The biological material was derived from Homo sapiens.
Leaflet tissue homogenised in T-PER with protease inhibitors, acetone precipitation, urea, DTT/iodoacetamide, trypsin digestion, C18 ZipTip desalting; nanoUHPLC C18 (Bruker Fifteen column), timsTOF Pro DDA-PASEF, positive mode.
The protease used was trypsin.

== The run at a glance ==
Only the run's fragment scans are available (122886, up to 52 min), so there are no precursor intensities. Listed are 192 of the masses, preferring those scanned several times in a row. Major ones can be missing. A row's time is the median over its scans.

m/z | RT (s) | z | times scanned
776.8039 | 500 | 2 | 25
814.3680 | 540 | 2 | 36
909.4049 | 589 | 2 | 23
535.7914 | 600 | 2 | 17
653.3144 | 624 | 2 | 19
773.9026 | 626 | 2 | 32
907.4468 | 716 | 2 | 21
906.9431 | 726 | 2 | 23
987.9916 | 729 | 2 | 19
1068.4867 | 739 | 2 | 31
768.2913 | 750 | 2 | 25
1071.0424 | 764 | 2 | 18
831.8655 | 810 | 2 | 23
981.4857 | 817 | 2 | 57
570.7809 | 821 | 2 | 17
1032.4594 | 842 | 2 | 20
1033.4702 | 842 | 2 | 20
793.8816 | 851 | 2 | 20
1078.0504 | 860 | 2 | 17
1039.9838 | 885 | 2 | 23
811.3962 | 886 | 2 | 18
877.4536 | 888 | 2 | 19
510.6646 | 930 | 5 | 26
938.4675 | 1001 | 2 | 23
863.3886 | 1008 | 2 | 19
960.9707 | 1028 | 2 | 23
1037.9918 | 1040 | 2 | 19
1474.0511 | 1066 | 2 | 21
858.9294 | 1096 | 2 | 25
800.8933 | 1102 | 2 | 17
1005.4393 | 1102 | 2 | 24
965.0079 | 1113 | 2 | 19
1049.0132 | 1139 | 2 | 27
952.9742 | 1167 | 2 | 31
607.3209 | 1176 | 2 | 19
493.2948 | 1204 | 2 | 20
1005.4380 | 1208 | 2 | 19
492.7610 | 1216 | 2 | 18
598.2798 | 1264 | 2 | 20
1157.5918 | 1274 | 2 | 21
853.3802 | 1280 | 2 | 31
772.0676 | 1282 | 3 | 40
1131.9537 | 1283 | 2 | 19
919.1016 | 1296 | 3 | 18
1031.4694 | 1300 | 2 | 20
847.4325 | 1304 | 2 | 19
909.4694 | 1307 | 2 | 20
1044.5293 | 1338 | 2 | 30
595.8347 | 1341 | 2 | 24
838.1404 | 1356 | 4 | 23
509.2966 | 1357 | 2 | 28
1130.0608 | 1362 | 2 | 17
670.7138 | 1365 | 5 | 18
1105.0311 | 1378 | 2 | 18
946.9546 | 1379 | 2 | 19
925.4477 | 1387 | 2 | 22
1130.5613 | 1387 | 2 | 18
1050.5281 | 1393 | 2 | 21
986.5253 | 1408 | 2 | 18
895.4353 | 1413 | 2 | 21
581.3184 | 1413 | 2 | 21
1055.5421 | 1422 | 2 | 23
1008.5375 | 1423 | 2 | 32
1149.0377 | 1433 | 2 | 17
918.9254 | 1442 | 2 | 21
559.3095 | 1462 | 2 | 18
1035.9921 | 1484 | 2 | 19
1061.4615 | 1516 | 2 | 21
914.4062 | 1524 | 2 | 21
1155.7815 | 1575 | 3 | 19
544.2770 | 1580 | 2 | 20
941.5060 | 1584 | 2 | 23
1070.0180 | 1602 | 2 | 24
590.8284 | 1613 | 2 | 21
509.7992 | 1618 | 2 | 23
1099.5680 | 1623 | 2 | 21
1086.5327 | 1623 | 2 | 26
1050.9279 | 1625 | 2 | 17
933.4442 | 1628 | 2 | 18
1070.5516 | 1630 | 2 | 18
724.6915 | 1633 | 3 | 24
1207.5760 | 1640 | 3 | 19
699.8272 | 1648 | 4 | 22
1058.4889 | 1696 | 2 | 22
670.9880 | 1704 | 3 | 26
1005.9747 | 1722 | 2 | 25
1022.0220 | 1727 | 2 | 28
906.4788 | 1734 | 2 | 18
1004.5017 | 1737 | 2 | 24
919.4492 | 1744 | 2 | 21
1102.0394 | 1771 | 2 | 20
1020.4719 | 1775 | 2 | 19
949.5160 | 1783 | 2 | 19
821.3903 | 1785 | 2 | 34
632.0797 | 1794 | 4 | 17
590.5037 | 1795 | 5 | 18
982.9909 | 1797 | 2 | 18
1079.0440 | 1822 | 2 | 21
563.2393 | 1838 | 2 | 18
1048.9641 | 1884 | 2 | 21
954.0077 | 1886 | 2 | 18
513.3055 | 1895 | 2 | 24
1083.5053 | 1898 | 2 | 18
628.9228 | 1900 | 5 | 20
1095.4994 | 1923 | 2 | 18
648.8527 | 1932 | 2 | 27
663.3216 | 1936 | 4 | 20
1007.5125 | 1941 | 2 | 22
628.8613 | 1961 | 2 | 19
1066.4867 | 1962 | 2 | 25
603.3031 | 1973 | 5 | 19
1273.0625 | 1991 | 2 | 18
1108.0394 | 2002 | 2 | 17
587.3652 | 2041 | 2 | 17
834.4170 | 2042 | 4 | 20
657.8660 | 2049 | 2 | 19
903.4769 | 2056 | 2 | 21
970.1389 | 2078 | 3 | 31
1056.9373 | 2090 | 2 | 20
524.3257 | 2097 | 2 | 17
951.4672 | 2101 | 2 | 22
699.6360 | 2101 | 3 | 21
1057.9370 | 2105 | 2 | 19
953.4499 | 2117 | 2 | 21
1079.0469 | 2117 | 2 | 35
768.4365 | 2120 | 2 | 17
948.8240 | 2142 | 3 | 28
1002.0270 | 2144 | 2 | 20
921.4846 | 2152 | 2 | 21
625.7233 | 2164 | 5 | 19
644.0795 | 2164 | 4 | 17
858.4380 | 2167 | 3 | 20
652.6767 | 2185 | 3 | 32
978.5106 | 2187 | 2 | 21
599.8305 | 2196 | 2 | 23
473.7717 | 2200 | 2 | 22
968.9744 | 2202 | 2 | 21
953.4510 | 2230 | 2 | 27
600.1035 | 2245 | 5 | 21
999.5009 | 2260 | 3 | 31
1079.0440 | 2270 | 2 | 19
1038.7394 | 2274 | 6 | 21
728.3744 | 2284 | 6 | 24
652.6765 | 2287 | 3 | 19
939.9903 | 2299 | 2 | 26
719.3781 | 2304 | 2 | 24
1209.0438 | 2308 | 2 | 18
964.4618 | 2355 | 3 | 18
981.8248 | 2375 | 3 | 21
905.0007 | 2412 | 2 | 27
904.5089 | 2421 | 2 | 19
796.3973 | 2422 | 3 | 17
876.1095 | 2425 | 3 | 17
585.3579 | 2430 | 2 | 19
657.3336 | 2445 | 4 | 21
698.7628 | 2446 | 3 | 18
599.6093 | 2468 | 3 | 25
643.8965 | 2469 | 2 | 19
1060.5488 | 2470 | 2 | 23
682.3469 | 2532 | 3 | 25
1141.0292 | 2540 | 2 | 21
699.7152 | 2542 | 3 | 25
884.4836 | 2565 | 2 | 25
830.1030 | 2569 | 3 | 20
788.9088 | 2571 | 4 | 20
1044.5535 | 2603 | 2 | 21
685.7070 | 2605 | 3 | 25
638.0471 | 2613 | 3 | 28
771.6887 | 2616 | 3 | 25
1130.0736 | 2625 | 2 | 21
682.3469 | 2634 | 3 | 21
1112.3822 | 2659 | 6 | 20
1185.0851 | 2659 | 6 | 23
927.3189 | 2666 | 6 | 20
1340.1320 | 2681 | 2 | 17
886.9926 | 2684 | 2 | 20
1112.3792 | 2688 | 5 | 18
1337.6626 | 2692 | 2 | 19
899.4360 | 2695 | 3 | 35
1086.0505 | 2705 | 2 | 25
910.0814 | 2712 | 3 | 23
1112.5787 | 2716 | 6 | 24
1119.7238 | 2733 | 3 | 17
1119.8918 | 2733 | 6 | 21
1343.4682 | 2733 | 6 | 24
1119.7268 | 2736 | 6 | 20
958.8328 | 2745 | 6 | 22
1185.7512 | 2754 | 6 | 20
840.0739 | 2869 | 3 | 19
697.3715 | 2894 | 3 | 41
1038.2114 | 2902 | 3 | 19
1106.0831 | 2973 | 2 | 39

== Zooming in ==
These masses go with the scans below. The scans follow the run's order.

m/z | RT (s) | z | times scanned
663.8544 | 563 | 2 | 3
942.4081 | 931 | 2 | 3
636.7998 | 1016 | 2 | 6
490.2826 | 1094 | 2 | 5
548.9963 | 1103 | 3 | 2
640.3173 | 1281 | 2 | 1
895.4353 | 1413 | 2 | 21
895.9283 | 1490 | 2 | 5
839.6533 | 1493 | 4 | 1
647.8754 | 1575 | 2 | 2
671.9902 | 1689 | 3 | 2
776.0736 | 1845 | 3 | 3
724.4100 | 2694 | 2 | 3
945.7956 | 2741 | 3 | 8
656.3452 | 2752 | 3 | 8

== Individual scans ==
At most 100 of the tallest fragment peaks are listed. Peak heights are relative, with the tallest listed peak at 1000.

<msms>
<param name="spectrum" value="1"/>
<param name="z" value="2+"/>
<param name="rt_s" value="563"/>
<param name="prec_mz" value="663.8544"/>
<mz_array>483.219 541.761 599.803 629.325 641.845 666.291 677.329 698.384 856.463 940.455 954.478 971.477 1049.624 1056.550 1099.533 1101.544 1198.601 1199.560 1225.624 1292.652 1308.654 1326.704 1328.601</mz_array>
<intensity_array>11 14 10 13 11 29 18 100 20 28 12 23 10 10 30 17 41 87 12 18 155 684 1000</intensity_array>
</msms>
Assignments: 698.384 = y6, 856.463 = y8, 971.477 = y9, 1099.533 = y10, 1198.601 = y11, 599.803 = y11 2+, 629.325 = b6, 954.478 = b9, 541.761 = y10-NH3 2+, 1326.704 = prec
ID: KVQDSAPVETPR
Assignment confidence: 90%

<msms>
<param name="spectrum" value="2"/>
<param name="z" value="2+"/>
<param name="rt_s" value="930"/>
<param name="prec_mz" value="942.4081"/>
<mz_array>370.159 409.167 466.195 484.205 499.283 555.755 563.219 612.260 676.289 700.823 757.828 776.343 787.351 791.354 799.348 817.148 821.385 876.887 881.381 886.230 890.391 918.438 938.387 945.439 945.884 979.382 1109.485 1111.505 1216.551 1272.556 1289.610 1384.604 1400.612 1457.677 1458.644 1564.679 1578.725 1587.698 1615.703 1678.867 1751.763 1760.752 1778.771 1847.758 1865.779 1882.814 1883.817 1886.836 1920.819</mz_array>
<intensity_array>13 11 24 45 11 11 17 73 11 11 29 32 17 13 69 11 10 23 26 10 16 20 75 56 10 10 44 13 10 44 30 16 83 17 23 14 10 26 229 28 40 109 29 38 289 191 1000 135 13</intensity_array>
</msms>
Assignments: 370.159 = y3, 484.205 = y5, 612.260 = y6, 938.387 = y8, 1458.644 = y13, 563.219 = b5, 676.289 = b6, 1109.485 = b10, 1272.556 = b11, 1400.612 = b12, 700.823 = b12 2+, 757.828 = b14 2+, 1615.703 = b15, 1778.771 = b16, 409.167 = y4-H2O, 466.195 = y5-H2O, 799.348 = b15-H2O 2+, 1760.752 = b16-H2O, 881.381 = b16-NH3 2+, 1587.698 = a15, 1883.817 = prec
ID: C(cam)HAGHLNGVYYQGGTYS
Assignment confidence: 99%

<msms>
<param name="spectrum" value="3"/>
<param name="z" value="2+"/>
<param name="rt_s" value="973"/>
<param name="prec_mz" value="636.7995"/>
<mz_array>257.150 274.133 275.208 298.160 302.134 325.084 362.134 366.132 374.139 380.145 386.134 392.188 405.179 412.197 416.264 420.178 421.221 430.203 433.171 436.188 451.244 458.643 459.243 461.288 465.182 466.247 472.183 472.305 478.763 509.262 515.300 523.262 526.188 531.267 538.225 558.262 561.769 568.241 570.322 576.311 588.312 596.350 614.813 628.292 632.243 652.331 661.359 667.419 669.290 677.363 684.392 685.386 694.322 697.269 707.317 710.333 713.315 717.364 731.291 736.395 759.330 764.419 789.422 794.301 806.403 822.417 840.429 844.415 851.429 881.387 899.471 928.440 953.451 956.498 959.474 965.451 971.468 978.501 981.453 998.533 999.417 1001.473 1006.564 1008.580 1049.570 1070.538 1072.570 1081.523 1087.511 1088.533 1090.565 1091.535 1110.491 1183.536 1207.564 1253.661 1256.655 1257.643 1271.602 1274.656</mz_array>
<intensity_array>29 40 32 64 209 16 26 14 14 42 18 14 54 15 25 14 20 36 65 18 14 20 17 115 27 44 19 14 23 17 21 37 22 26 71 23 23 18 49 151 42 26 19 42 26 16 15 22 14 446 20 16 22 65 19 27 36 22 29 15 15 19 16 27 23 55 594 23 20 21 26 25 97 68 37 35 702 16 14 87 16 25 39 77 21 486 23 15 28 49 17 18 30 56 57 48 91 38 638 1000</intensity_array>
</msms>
Assignments: 275.208 = y2, 461.288 = y3, 576.311 = y4, 677.363 = y5, 840.429 = y6, 971.468 = y7, 1070.538 = y8, 302.134 = b3, 433.171 = b4, 822.417 = y6-H2O, 953.451 = y7-H2O, 794.301 = b7-H2O, 405.179 = a4, 628.292 = prec-NH3 2+, 362.134 = int(YTD-H2O), 380.145 = int(YTD)
ID: SDVMYTDWKK
Assignment confidence: 99%

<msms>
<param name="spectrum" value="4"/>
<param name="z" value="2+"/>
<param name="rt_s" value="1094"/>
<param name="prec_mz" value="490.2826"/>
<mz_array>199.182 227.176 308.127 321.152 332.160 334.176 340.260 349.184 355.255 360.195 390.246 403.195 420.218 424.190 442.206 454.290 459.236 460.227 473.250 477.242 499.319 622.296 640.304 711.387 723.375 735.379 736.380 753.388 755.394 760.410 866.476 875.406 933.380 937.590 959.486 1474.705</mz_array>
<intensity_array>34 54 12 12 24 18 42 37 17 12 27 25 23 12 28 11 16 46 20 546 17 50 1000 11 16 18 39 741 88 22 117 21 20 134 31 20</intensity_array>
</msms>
Assignments: 349.184 = y3, 420.218 = y4, 477.242 = y5, 640.304 = y6, 753.388 = y7, 866.476 = y8, 227.176 = b2, 340.260 = b3, 332.160 = y3-NH3, 403.195 = y4-NH3, 459.236 = y5-H2O, 622.296 = y6-H2O, 735.379 = y7-H2O, 199.182 = a2, 334.176 = int(IYG)
ID: LLIYGASSR
Assignment confidence: 99%

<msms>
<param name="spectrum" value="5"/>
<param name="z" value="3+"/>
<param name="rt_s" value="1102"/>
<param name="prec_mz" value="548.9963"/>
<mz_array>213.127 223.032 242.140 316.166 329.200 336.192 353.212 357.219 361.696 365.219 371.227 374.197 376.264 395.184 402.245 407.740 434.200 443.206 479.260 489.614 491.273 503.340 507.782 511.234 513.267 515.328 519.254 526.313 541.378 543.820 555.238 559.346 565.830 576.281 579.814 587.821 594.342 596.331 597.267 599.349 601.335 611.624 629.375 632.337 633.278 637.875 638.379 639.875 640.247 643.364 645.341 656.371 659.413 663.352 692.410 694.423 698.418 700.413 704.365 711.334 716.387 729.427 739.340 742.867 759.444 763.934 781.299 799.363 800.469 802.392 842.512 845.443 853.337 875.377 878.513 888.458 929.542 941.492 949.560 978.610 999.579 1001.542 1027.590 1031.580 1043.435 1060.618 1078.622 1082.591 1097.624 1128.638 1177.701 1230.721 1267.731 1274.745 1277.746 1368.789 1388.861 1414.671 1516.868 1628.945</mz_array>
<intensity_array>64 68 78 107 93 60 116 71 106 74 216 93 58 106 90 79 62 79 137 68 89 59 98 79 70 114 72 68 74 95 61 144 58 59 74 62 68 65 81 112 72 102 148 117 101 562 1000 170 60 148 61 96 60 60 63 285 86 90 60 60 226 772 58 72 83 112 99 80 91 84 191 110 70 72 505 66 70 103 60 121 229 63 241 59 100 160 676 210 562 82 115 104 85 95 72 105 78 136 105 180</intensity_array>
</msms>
Assignments: 559.346 = y5, 878.513 = y7, 1078.622 = y9, 1177.701 = y10, 1274.745 = y11, 637.875 = y11 2+, 694.423 = y12 2+, 1516.868 = y13, 371.227 = b3, 543.820 = b9 2+, 698.418 = y6-NH3, 1060.618 = y9-H2O, 629.375 = y11-NH3 2+, 353.212 = b3-H2O
ID: KEIPVTVYRPTLTK
Assignment confidence: 99%

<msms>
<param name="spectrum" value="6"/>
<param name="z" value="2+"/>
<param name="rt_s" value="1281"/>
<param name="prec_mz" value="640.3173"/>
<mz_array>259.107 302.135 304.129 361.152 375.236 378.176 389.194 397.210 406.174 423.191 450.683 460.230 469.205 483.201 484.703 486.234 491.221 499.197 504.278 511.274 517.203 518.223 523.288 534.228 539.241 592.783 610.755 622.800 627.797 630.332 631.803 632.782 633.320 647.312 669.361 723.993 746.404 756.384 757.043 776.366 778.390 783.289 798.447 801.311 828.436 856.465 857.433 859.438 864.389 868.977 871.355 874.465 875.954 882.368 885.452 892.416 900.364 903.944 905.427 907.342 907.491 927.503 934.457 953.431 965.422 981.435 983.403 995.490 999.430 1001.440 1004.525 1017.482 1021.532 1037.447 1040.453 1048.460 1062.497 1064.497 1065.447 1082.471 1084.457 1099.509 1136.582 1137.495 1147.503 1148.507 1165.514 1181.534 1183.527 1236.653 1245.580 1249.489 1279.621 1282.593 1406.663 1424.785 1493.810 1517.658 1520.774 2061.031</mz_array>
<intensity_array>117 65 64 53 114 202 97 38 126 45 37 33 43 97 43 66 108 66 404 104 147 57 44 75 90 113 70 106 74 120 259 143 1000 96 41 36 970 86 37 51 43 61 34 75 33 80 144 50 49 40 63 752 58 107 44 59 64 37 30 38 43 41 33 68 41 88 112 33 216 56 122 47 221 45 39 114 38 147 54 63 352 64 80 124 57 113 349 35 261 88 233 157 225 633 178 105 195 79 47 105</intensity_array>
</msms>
Assignments: 375.236 = y3, 504.278 = y4, 633.320 = y5, 746.404 = y6, 874.465 = y7, 1021.532 = y8, 511.274 = y8 2+, 259.107 = b3, 406.174 = b4, 534.228 = b5, 647.312 = b6, 776.366 = b7, 856.465 = y7-H2O, 857.433 = y7-NH3, 517.203 = b5-NH3, 378.176 = a4, 631.803 = prec-NH3 2+
ID: GSNFQLEEISR
Assignment confidence: 99%

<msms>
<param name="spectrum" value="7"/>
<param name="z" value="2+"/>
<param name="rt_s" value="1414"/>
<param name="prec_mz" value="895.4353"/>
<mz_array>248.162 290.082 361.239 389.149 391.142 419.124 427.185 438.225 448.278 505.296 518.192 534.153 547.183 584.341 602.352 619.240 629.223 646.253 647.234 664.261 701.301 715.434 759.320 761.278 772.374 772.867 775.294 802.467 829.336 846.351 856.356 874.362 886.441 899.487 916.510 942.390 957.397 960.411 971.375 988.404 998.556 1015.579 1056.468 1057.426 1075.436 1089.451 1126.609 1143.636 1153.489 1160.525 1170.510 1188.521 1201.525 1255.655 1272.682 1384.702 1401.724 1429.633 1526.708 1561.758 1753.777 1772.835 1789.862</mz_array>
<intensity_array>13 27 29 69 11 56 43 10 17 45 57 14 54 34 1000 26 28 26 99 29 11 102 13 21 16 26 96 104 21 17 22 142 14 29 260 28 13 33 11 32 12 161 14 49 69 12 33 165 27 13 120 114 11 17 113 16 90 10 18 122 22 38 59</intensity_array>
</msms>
Assignments: 248.162 = y2, 448.278 = y4, 505.296 = y5, 602.352 = y6, 715.434 = y7, 802.467 = y8, 916.510 = y9, 1015.579 = y10, 1143.636 = y11, 1272.682 = y12, 1401.724 = y13, 1561.758 = y14, 389.149 = b3, 518.192 = b4, 647.234 = b5, 775.294 = b6, 874.362 = b7, 988.404 = b8, 1075.436 = b9, 1188.521 = b10, 1429.633 = b13, 584.341 = y6-H2O, 899.487 = y9-NH3, 998.556 = y10-NH3, 1126.609 = y11-NH3, 1255.655 = y12-NH3, 1384.702 = y13-NH3, 772.374 = y14-H2O 2+, 772.867 = y14-NH3 2+, 629.223 = b5-H2O, 856.356 = b7-H2O, 971.375 = b8-NH3, 1057.426 = b9-H2O, 1170.510 = b10-H2O, 619.240 = a5, 960.411 = a8, 1160.525 = a10, 1789.862 = prec, 290.082 = int(C(cam)E), 419.124 = int(C(cam)EE), 547.183 = int(C(cam)EEQ)
ID: DIC(cam)EEQVNSLPGSITK
Assignment confidence: 99%

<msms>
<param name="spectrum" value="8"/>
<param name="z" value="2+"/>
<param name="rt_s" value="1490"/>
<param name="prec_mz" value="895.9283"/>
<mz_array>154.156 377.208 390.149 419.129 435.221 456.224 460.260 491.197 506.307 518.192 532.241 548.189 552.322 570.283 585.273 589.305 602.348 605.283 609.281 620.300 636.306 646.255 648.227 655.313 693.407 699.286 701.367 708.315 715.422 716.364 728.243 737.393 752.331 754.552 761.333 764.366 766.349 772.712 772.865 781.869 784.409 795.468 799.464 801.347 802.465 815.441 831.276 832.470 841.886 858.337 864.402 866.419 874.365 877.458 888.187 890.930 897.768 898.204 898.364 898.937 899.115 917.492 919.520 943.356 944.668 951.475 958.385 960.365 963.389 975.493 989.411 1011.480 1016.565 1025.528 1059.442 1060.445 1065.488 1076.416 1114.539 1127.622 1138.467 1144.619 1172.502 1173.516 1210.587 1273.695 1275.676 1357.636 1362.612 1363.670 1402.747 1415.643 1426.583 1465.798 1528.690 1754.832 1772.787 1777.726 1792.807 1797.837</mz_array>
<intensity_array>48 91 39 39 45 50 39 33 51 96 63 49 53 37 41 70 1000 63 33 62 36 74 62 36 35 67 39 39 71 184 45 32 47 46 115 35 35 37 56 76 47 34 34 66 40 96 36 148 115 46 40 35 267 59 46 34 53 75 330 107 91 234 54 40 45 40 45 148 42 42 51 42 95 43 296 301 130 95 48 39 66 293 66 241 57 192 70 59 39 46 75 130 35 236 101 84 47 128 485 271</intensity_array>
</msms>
Compared with scan 7, this peptide measures about 0.99 Da heavier. Recurring here: scan 7's b4, b7, y6 and y8. Shifted by that mass: scan 7's b9 to 1076.416, y9 to 917.492, y10 to 1016.565, y11 to 1144.619.
Assignments: 602.348 = y6, 802.465 = y8, 917.492 = y9, 1016.565 = y10, 1144.619 = y11, 781.869 = y14 2+, 518.192 = b4, 874.365 = b7, 1076.416 = b9, 772.865 = y14-H2O 2+
ID: DIC(cam)EEQVN(deam)SLPGSITK
Assignment confidence: 99%

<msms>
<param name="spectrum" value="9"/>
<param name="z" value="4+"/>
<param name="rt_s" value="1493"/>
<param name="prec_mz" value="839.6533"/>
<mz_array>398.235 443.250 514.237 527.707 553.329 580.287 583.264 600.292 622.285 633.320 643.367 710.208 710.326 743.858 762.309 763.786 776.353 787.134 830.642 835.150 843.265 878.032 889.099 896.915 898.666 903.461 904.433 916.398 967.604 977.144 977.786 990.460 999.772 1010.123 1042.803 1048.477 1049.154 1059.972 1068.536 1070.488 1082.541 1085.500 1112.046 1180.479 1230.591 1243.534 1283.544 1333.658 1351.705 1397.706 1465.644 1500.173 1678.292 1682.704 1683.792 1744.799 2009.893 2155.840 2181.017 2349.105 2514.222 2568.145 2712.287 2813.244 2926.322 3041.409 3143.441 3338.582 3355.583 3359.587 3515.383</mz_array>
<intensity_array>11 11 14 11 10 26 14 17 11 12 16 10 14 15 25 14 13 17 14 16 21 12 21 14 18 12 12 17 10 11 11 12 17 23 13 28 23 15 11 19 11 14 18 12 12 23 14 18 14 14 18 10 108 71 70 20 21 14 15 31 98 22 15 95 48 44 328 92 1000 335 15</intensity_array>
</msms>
Assignments: 903.461 = y8, 600.292 = y16 3+, 1059.972 = y18 2+, 1243.534 = y21 2+, 3143.441 = y27, 1048.477 = y27 3+, 643.367 = b6, 1397.706 = b12, 990.460 = b17 2+, 2568.145 = b22, 1070.488 = b28 3+, 835.150 = prec-H2O 4+, 1678.292 = prec 2+, 3355.583 = prec
ID: LVTDLTKVHTEC(cam)C(cam)HGDLLEC(cam)ADDRADLAK
Assignment confidence: 90%

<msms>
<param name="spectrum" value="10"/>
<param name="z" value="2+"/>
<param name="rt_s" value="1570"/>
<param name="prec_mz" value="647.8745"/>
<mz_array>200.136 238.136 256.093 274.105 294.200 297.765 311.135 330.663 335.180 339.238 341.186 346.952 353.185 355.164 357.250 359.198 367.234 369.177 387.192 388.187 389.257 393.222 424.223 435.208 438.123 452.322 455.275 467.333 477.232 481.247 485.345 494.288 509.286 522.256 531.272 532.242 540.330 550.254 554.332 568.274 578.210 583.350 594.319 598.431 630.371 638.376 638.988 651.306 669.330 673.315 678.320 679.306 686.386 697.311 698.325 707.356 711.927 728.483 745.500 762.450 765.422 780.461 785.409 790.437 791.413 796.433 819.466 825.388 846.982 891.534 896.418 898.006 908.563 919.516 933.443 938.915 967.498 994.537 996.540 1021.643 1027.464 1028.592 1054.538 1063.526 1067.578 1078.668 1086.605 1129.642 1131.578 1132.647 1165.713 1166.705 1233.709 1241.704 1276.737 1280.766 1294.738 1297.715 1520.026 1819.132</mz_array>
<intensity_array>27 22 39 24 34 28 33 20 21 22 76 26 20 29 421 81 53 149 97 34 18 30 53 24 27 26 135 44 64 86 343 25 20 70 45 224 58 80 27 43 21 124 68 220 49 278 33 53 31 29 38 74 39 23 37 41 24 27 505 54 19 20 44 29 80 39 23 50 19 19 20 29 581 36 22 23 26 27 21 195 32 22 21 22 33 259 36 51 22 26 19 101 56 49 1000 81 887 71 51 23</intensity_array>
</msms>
Assignments: 357.250 = y3, 485.345 = y4, 598.431 = y5, 745.500 = y6, 908.563 = y7, 1021.643 = y8, 1078.668 = y9, 1165.713 = y10, 583.350 = y10 2+, 274.105 = b3, 387.192 = b4, 550.254 = b5, 697.311 = b6, 339.238 = y3-H2O, 467.333 = y4-H2O, 728.483 = y6-NH3, 891.534 = y7-NH3, 256.093 = b3-H2O, 369.177 = b4-H2O, 532.242 = b5-H2O, 679.306 = b6-H2O, 522.256 = a5, 669.330 = a6, 1294.738 = prec, 389.257 = int(FIK), 424.223 = int(LYF), 452.322 = int(IKPL), 481.247 = int(GLYF)
ID: Q(deam)SGLYFIKPLK
Assignment confidence: 99%

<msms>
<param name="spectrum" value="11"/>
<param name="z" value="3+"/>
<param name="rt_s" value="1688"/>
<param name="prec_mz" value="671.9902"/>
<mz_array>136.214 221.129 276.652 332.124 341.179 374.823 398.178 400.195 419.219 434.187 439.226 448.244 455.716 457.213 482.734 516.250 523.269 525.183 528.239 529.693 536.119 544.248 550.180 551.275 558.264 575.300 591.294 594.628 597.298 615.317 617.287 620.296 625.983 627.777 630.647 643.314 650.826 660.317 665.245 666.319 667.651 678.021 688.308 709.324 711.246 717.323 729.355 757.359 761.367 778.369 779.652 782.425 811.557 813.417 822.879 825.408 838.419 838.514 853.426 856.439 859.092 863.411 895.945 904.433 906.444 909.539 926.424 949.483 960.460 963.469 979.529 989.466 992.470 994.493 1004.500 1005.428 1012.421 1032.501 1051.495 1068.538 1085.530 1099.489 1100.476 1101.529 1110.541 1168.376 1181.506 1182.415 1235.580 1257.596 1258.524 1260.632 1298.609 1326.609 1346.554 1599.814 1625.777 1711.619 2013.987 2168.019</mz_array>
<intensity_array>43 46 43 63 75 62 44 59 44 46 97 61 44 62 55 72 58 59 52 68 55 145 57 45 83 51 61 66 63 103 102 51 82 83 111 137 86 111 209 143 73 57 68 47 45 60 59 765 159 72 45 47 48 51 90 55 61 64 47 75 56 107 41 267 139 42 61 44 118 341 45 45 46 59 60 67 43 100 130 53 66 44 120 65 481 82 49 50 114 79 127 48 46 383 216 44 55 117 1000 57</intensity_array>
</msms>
Assignments: 575.300 = y4, 761.367 = y5, 963.469 = y7, 1110.541 = y8, 1257.596 = y9, 400.195 = b3, 457.213 = b4, 544.248 = b5, 643.314 = b6, 757.359 = b7, 904.433 = b8, 1051.495 = b9, 558.264 = y4-NH3, 620.296 = y9-H2O 2+, 1235.580 = b11-H2O, 516.250 = a5, 615.317 = a6, 666.319 = prec-NH3 3+
ID: RQDGSVNFFTTWQHYK
Assignment confidence: 99%

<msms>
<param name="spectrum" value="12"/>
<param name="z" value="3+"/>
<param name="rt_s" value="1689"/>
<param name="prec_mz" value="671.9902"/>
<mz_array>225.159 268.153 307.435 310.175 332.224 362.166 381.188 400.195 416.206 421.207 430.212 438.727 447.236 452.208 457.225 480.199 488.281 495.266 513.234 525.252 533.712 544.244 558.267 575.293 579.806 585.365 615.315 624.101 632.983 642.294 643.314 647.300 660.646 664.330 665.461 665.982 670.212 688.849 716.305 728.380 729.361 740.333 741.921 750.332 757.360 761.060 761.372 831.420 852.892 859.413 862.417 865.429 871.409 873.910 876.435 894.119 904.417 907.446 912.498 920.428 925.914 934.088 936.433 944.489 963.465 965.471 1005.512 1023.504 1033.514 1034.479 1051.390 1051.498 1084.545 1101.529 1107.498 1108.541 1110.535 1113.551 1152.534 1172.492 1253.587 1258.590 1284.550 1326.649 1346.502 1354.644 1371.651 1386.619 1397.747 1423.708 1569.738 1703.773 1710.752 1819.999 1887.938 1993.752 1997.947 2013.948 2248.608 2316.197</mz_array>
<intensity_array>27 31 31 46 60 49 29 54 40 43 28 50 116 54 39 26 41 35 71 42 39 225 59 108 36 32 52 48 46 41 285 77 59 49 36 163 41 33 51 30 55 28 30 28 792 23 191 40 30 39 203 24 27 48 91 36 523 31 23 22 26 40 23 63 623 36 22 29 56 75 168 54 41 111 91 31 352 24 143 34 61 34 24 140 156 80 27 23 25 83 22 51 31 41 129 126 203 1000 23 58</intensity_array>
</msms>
The same precursor as scan 11 and at about the same time. The peaks in common include scan 11's b6, b7, b8, b9, y4, y5, y7 and y8.
Assignments: 310.175 = y2, 447.236 = y3, 575.293 = y4, 761.372 = y5, 381.188 = y5 2+, 862.417 = y6, 963.465 = y7, 1110.535 = y8, 1371.651 = y10, 400.195 = b3, 544.244 = b5, 643.314 = b6, 757.360 = b7, 904.417 = b8, 1051.498 = b9, 1152.534 = b10, 1253.587 = b11, 852.892 = b14 2+, 430.212 = y3-NH3, 558.267 = y4-NH3, 920.428 = y15-H2O 2+, 740.333 = b7-NH3, 1034.479 = b9-NH3, 925.914 = b15-NH3 2+, 615.315 = a6, 729.361 = a7, 876.435 = a8, 1023.504 = a9, 665.982 = prec-H2O 3+, 2013.948 = prec
ID: RQDGSVNFFTTWQHYK
Assignment confidence: 99%

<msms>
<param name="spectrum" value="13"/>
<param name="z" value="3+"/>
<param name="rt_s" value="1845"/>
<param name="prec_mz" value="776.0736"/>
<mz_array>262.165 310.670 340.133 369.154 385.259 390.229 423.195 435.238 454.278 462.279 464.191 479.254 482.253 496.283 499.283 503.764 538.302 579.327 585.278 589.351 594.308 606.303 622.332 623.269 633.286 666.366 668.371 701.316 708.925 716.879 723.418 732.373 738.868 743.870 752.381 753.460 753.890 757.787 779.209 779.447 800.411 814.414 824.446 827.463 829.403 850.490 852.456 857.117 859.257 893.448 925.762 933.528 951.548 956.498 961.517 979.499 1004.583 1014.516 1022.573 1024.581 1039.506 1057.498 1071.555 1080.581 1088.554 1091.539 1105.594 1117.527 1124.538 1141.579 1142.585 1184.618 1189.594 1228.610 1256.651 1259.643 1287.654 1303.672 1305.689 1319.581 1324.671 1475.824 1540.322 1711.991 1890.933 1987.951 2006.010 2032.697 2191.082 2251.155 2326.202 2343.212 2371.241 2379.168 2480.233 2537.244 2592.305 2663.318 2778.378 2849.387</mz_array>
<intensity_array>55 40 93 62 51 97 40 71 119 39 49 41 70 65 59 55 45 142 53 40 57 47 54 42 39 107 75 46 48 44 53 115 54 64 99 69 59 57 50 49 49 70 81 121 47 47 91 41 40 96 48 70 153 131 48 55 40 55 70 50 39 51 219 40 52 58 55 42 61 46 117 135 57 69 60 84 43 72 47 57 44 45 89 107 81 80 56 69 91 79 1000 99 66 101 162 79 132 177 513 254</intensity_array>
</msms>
Assignments: 385.259 = y3, 579.327 = y5, 666.366 = y6, 779.447 = y7, 390.229 = y7 2+, 850.490 = y8, 951.548 = y9, 1022.573 = y10, 827.463 = b7, 956.498 = b8, 1141.579 = b10, 738.868 = b13 2+, 933.528 = y9-H2O, 1124.538 = b10-NH3, 2326.202 = prec
ID: LRSEDLLEQGYATALSGHPLR
Assignment confidence: 90%

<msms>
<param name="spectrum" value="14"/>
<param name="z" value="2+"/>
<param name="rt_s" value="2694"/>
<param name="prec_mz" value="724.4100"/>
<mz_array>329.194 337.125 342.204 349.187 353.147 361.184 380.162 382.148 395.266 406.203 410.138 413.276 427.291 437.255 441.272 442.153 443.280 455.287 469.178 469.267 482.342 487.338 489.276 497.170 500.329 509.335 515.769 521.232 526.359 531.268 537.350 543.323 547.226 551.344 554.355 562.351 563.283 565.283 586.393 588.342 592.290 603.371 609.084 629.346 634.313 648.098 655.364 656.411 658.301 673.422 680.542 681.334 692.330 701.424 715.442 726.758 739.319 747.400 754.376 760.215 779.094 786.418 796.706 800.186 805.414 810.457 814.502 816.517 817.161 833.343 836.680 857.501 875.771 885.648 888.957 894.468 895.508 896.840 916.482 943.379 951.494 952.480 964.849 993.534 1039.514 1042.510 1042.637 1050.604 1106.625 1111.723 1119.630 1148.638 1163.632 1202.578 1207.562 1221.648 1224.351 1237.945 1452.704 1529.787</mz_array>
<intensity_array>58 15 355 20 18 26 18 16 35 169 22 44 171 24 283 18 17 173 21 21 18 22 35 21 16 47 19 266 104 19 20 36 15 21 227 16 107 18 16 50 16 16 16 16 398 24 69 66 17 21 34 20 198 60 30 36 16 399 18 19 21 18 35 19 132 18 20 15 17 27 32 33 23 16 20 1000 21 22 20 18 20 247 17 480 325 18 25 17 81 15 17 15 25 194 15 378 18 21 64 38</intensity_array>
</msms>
Assignments: 349.187 = y3, 406.203 = y4, 521.232 = y5, 634.313 = y6, 747.400 = y7, 894.468 = y8, 993.534 = y9, 1106.625 = y10, 1221.648 = y11, 342.204 = b3, 455.287 = b4, 554.355 = b5, 701.424 = b6, 814.502 = b7, 1042.637 = b9, 427.291 = a4, 526.359 = a5, 441.272 = int(LDLV)
ID: LLDLVFLLDGSSR
Assignment confidence: 99%
Another precursor seems to contribute: DMYSFLEDMGLK, 2+, precursor 724.82. Ions: 410.138 = b3, 497.170 = b4, 563.283 = y5, 692.330 = y6, 805.414 = y7, 952.480 = y8, 1039.514 = y9, 1202.578 = y10

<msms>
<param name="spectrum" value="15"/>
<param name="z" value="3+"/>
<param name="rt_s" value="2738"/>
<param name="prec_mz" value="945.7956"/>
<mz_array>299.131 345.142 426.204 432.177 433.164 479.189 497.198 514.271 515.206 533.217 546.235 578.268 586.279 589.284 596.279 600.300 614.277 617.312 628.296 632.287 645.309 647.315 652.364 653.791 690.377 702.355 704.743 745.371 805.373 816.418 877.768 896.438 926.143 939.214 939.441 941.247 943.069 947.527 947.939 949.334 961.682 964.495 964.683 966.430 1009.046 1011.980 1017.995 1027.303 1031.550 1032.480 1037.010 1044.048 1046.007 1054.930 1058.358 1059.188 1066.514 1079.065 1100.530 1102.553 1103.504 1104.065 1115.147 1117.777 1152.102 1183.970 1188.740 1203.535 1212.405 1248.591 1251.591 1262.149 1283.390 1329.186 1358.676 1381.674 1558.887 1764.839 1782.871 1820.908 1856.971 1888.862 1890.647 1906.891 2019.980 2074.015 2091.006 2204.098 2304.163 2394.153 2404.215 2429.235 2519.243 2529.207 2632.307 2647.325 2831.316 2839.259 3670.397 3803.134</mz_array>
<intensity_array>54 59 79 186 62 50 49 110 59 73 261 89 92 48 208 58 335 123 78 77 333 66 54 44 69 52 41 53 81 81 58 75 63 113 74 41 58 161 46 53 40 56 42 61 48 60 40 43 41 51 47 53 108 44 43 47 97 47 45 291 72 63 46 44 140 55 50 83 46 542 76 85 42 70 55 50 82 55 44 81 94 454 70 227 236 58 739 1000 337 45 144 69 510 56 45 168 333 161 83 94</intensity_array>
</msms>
Assignments: 1100.530 = y9, 896.438 = y15 2+, 1906.891 = y16, 2019.980 = y17, 2091.006 = y18, 1046.007 = y18 2+, 2204.098 = y19, 1102.553 = y19 2+, 1152.102 = y20 2+, 2404.215 = y21, 2519.243 = y22, 2647.325 = y23, 432.177 = b4, 533.217 = b5, 632.287 = b6, 745.371 = b7, 816.418 = b8, 1888.862 = y16-H2O, 2074.015 = y18-NH3, 1037.010 = y18-H2O 2+, 1251.591 = y22-NH3 2+, 299.131 = b3-H2O, 515.206 = b5-H2O, 614.277 = b6-H2O, 345.142 = int(TQD)
ID: STQDTVIALDALSAYWIASH(cam)TTEER
Assignment confidence: 25%
Next best: STQDTVIALDALSAYWIASHTTE(cam)ER (prob. 5%); STQDTVIALDALSAYWIASHTTEE(cam)R (prob. 5%)
These differ only in where the modification sits.

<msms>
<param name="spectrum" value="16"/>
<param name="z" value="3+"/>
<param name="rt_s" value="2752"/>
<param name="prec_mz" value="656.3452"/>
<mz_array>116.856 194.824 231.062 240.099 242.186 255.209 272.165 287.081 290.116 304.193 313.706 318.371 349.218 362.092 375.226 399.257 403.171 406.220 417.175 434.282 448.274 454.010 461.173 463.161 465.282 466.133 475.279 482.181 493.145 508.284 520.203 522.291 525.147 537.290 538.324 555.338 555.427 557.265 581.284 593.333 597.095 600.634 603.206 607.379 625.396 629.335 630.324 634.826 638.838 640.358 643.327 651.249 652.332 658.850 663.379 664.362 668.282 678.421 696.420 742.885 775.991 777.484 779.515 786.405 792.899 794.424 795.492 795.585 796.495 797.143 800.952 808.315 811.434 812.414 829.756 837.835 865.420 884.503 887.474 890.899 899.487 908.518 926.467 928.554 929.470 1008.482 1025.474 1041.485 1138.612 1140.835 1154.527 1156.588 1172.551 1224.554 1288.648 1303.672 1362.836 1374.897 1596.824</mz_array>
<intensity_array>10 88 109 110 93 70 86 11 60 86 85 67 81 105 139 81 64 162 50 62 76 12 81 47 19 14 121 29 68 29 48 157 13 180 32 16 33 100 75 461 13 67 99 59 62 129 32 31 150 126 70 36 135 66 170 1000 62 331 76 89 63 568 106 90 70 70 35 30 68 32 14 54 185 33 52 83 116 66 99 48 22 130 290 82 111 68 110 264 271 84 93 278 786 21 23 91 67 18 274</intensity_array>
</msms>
Assignments: 375.226 = y3, 522.291 = y4, 593.333 = y5, 664.362 = y6, 811.434 = y7, 406.220 = y7 2+, 1596.824 = y13, 1156.588 = b9, 1303.672 = b10, 652.332 = b10 2+, 240.099 = b2-H2O, 643.327 = b10-H2O 2+
ID: EQIKC(cam)LNNRFAAFIDK
Assignment confidence: 90%

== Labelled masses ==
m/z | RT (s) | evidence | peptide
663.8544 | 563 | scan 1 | KVQDSAPVETPR
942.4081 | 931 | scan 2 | C(cam)HAGHLNGVYYQGGTYS
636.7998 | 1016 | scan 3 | SDVMYTDWKK
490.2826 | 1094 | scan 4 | LLIYGASSR
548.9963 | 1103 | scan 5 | KEIPVTVYRPTLTK
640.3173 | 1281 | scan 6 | GSNFQLEEISR
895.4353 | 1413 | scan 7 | DIC(cam)EEQVNSLPGSITK
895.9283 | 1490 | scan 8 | DIC(cam)EEQVN(deam)SLPGSITK
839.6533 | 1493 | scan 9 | LVTDLTKVHTEC(cam)C(cam)HGDLLEC(cam)ADDRADLAK
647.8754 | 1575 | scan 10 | Q(deam)SGLYFIKPLK
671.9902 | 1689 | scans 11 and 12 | RQDGSVNFFTTWQHYK
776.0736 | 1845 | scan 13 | LRSEDLLEQGYATALSGHPLR
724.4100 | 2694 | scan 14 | LLDLVFLLDGSSR
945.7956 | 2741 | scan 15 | STQDTVIALDALSAYWIASH(cam)TTEER (only a guess)
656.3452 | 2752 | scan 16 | EQIKC(cam)LNNRFAAFIDK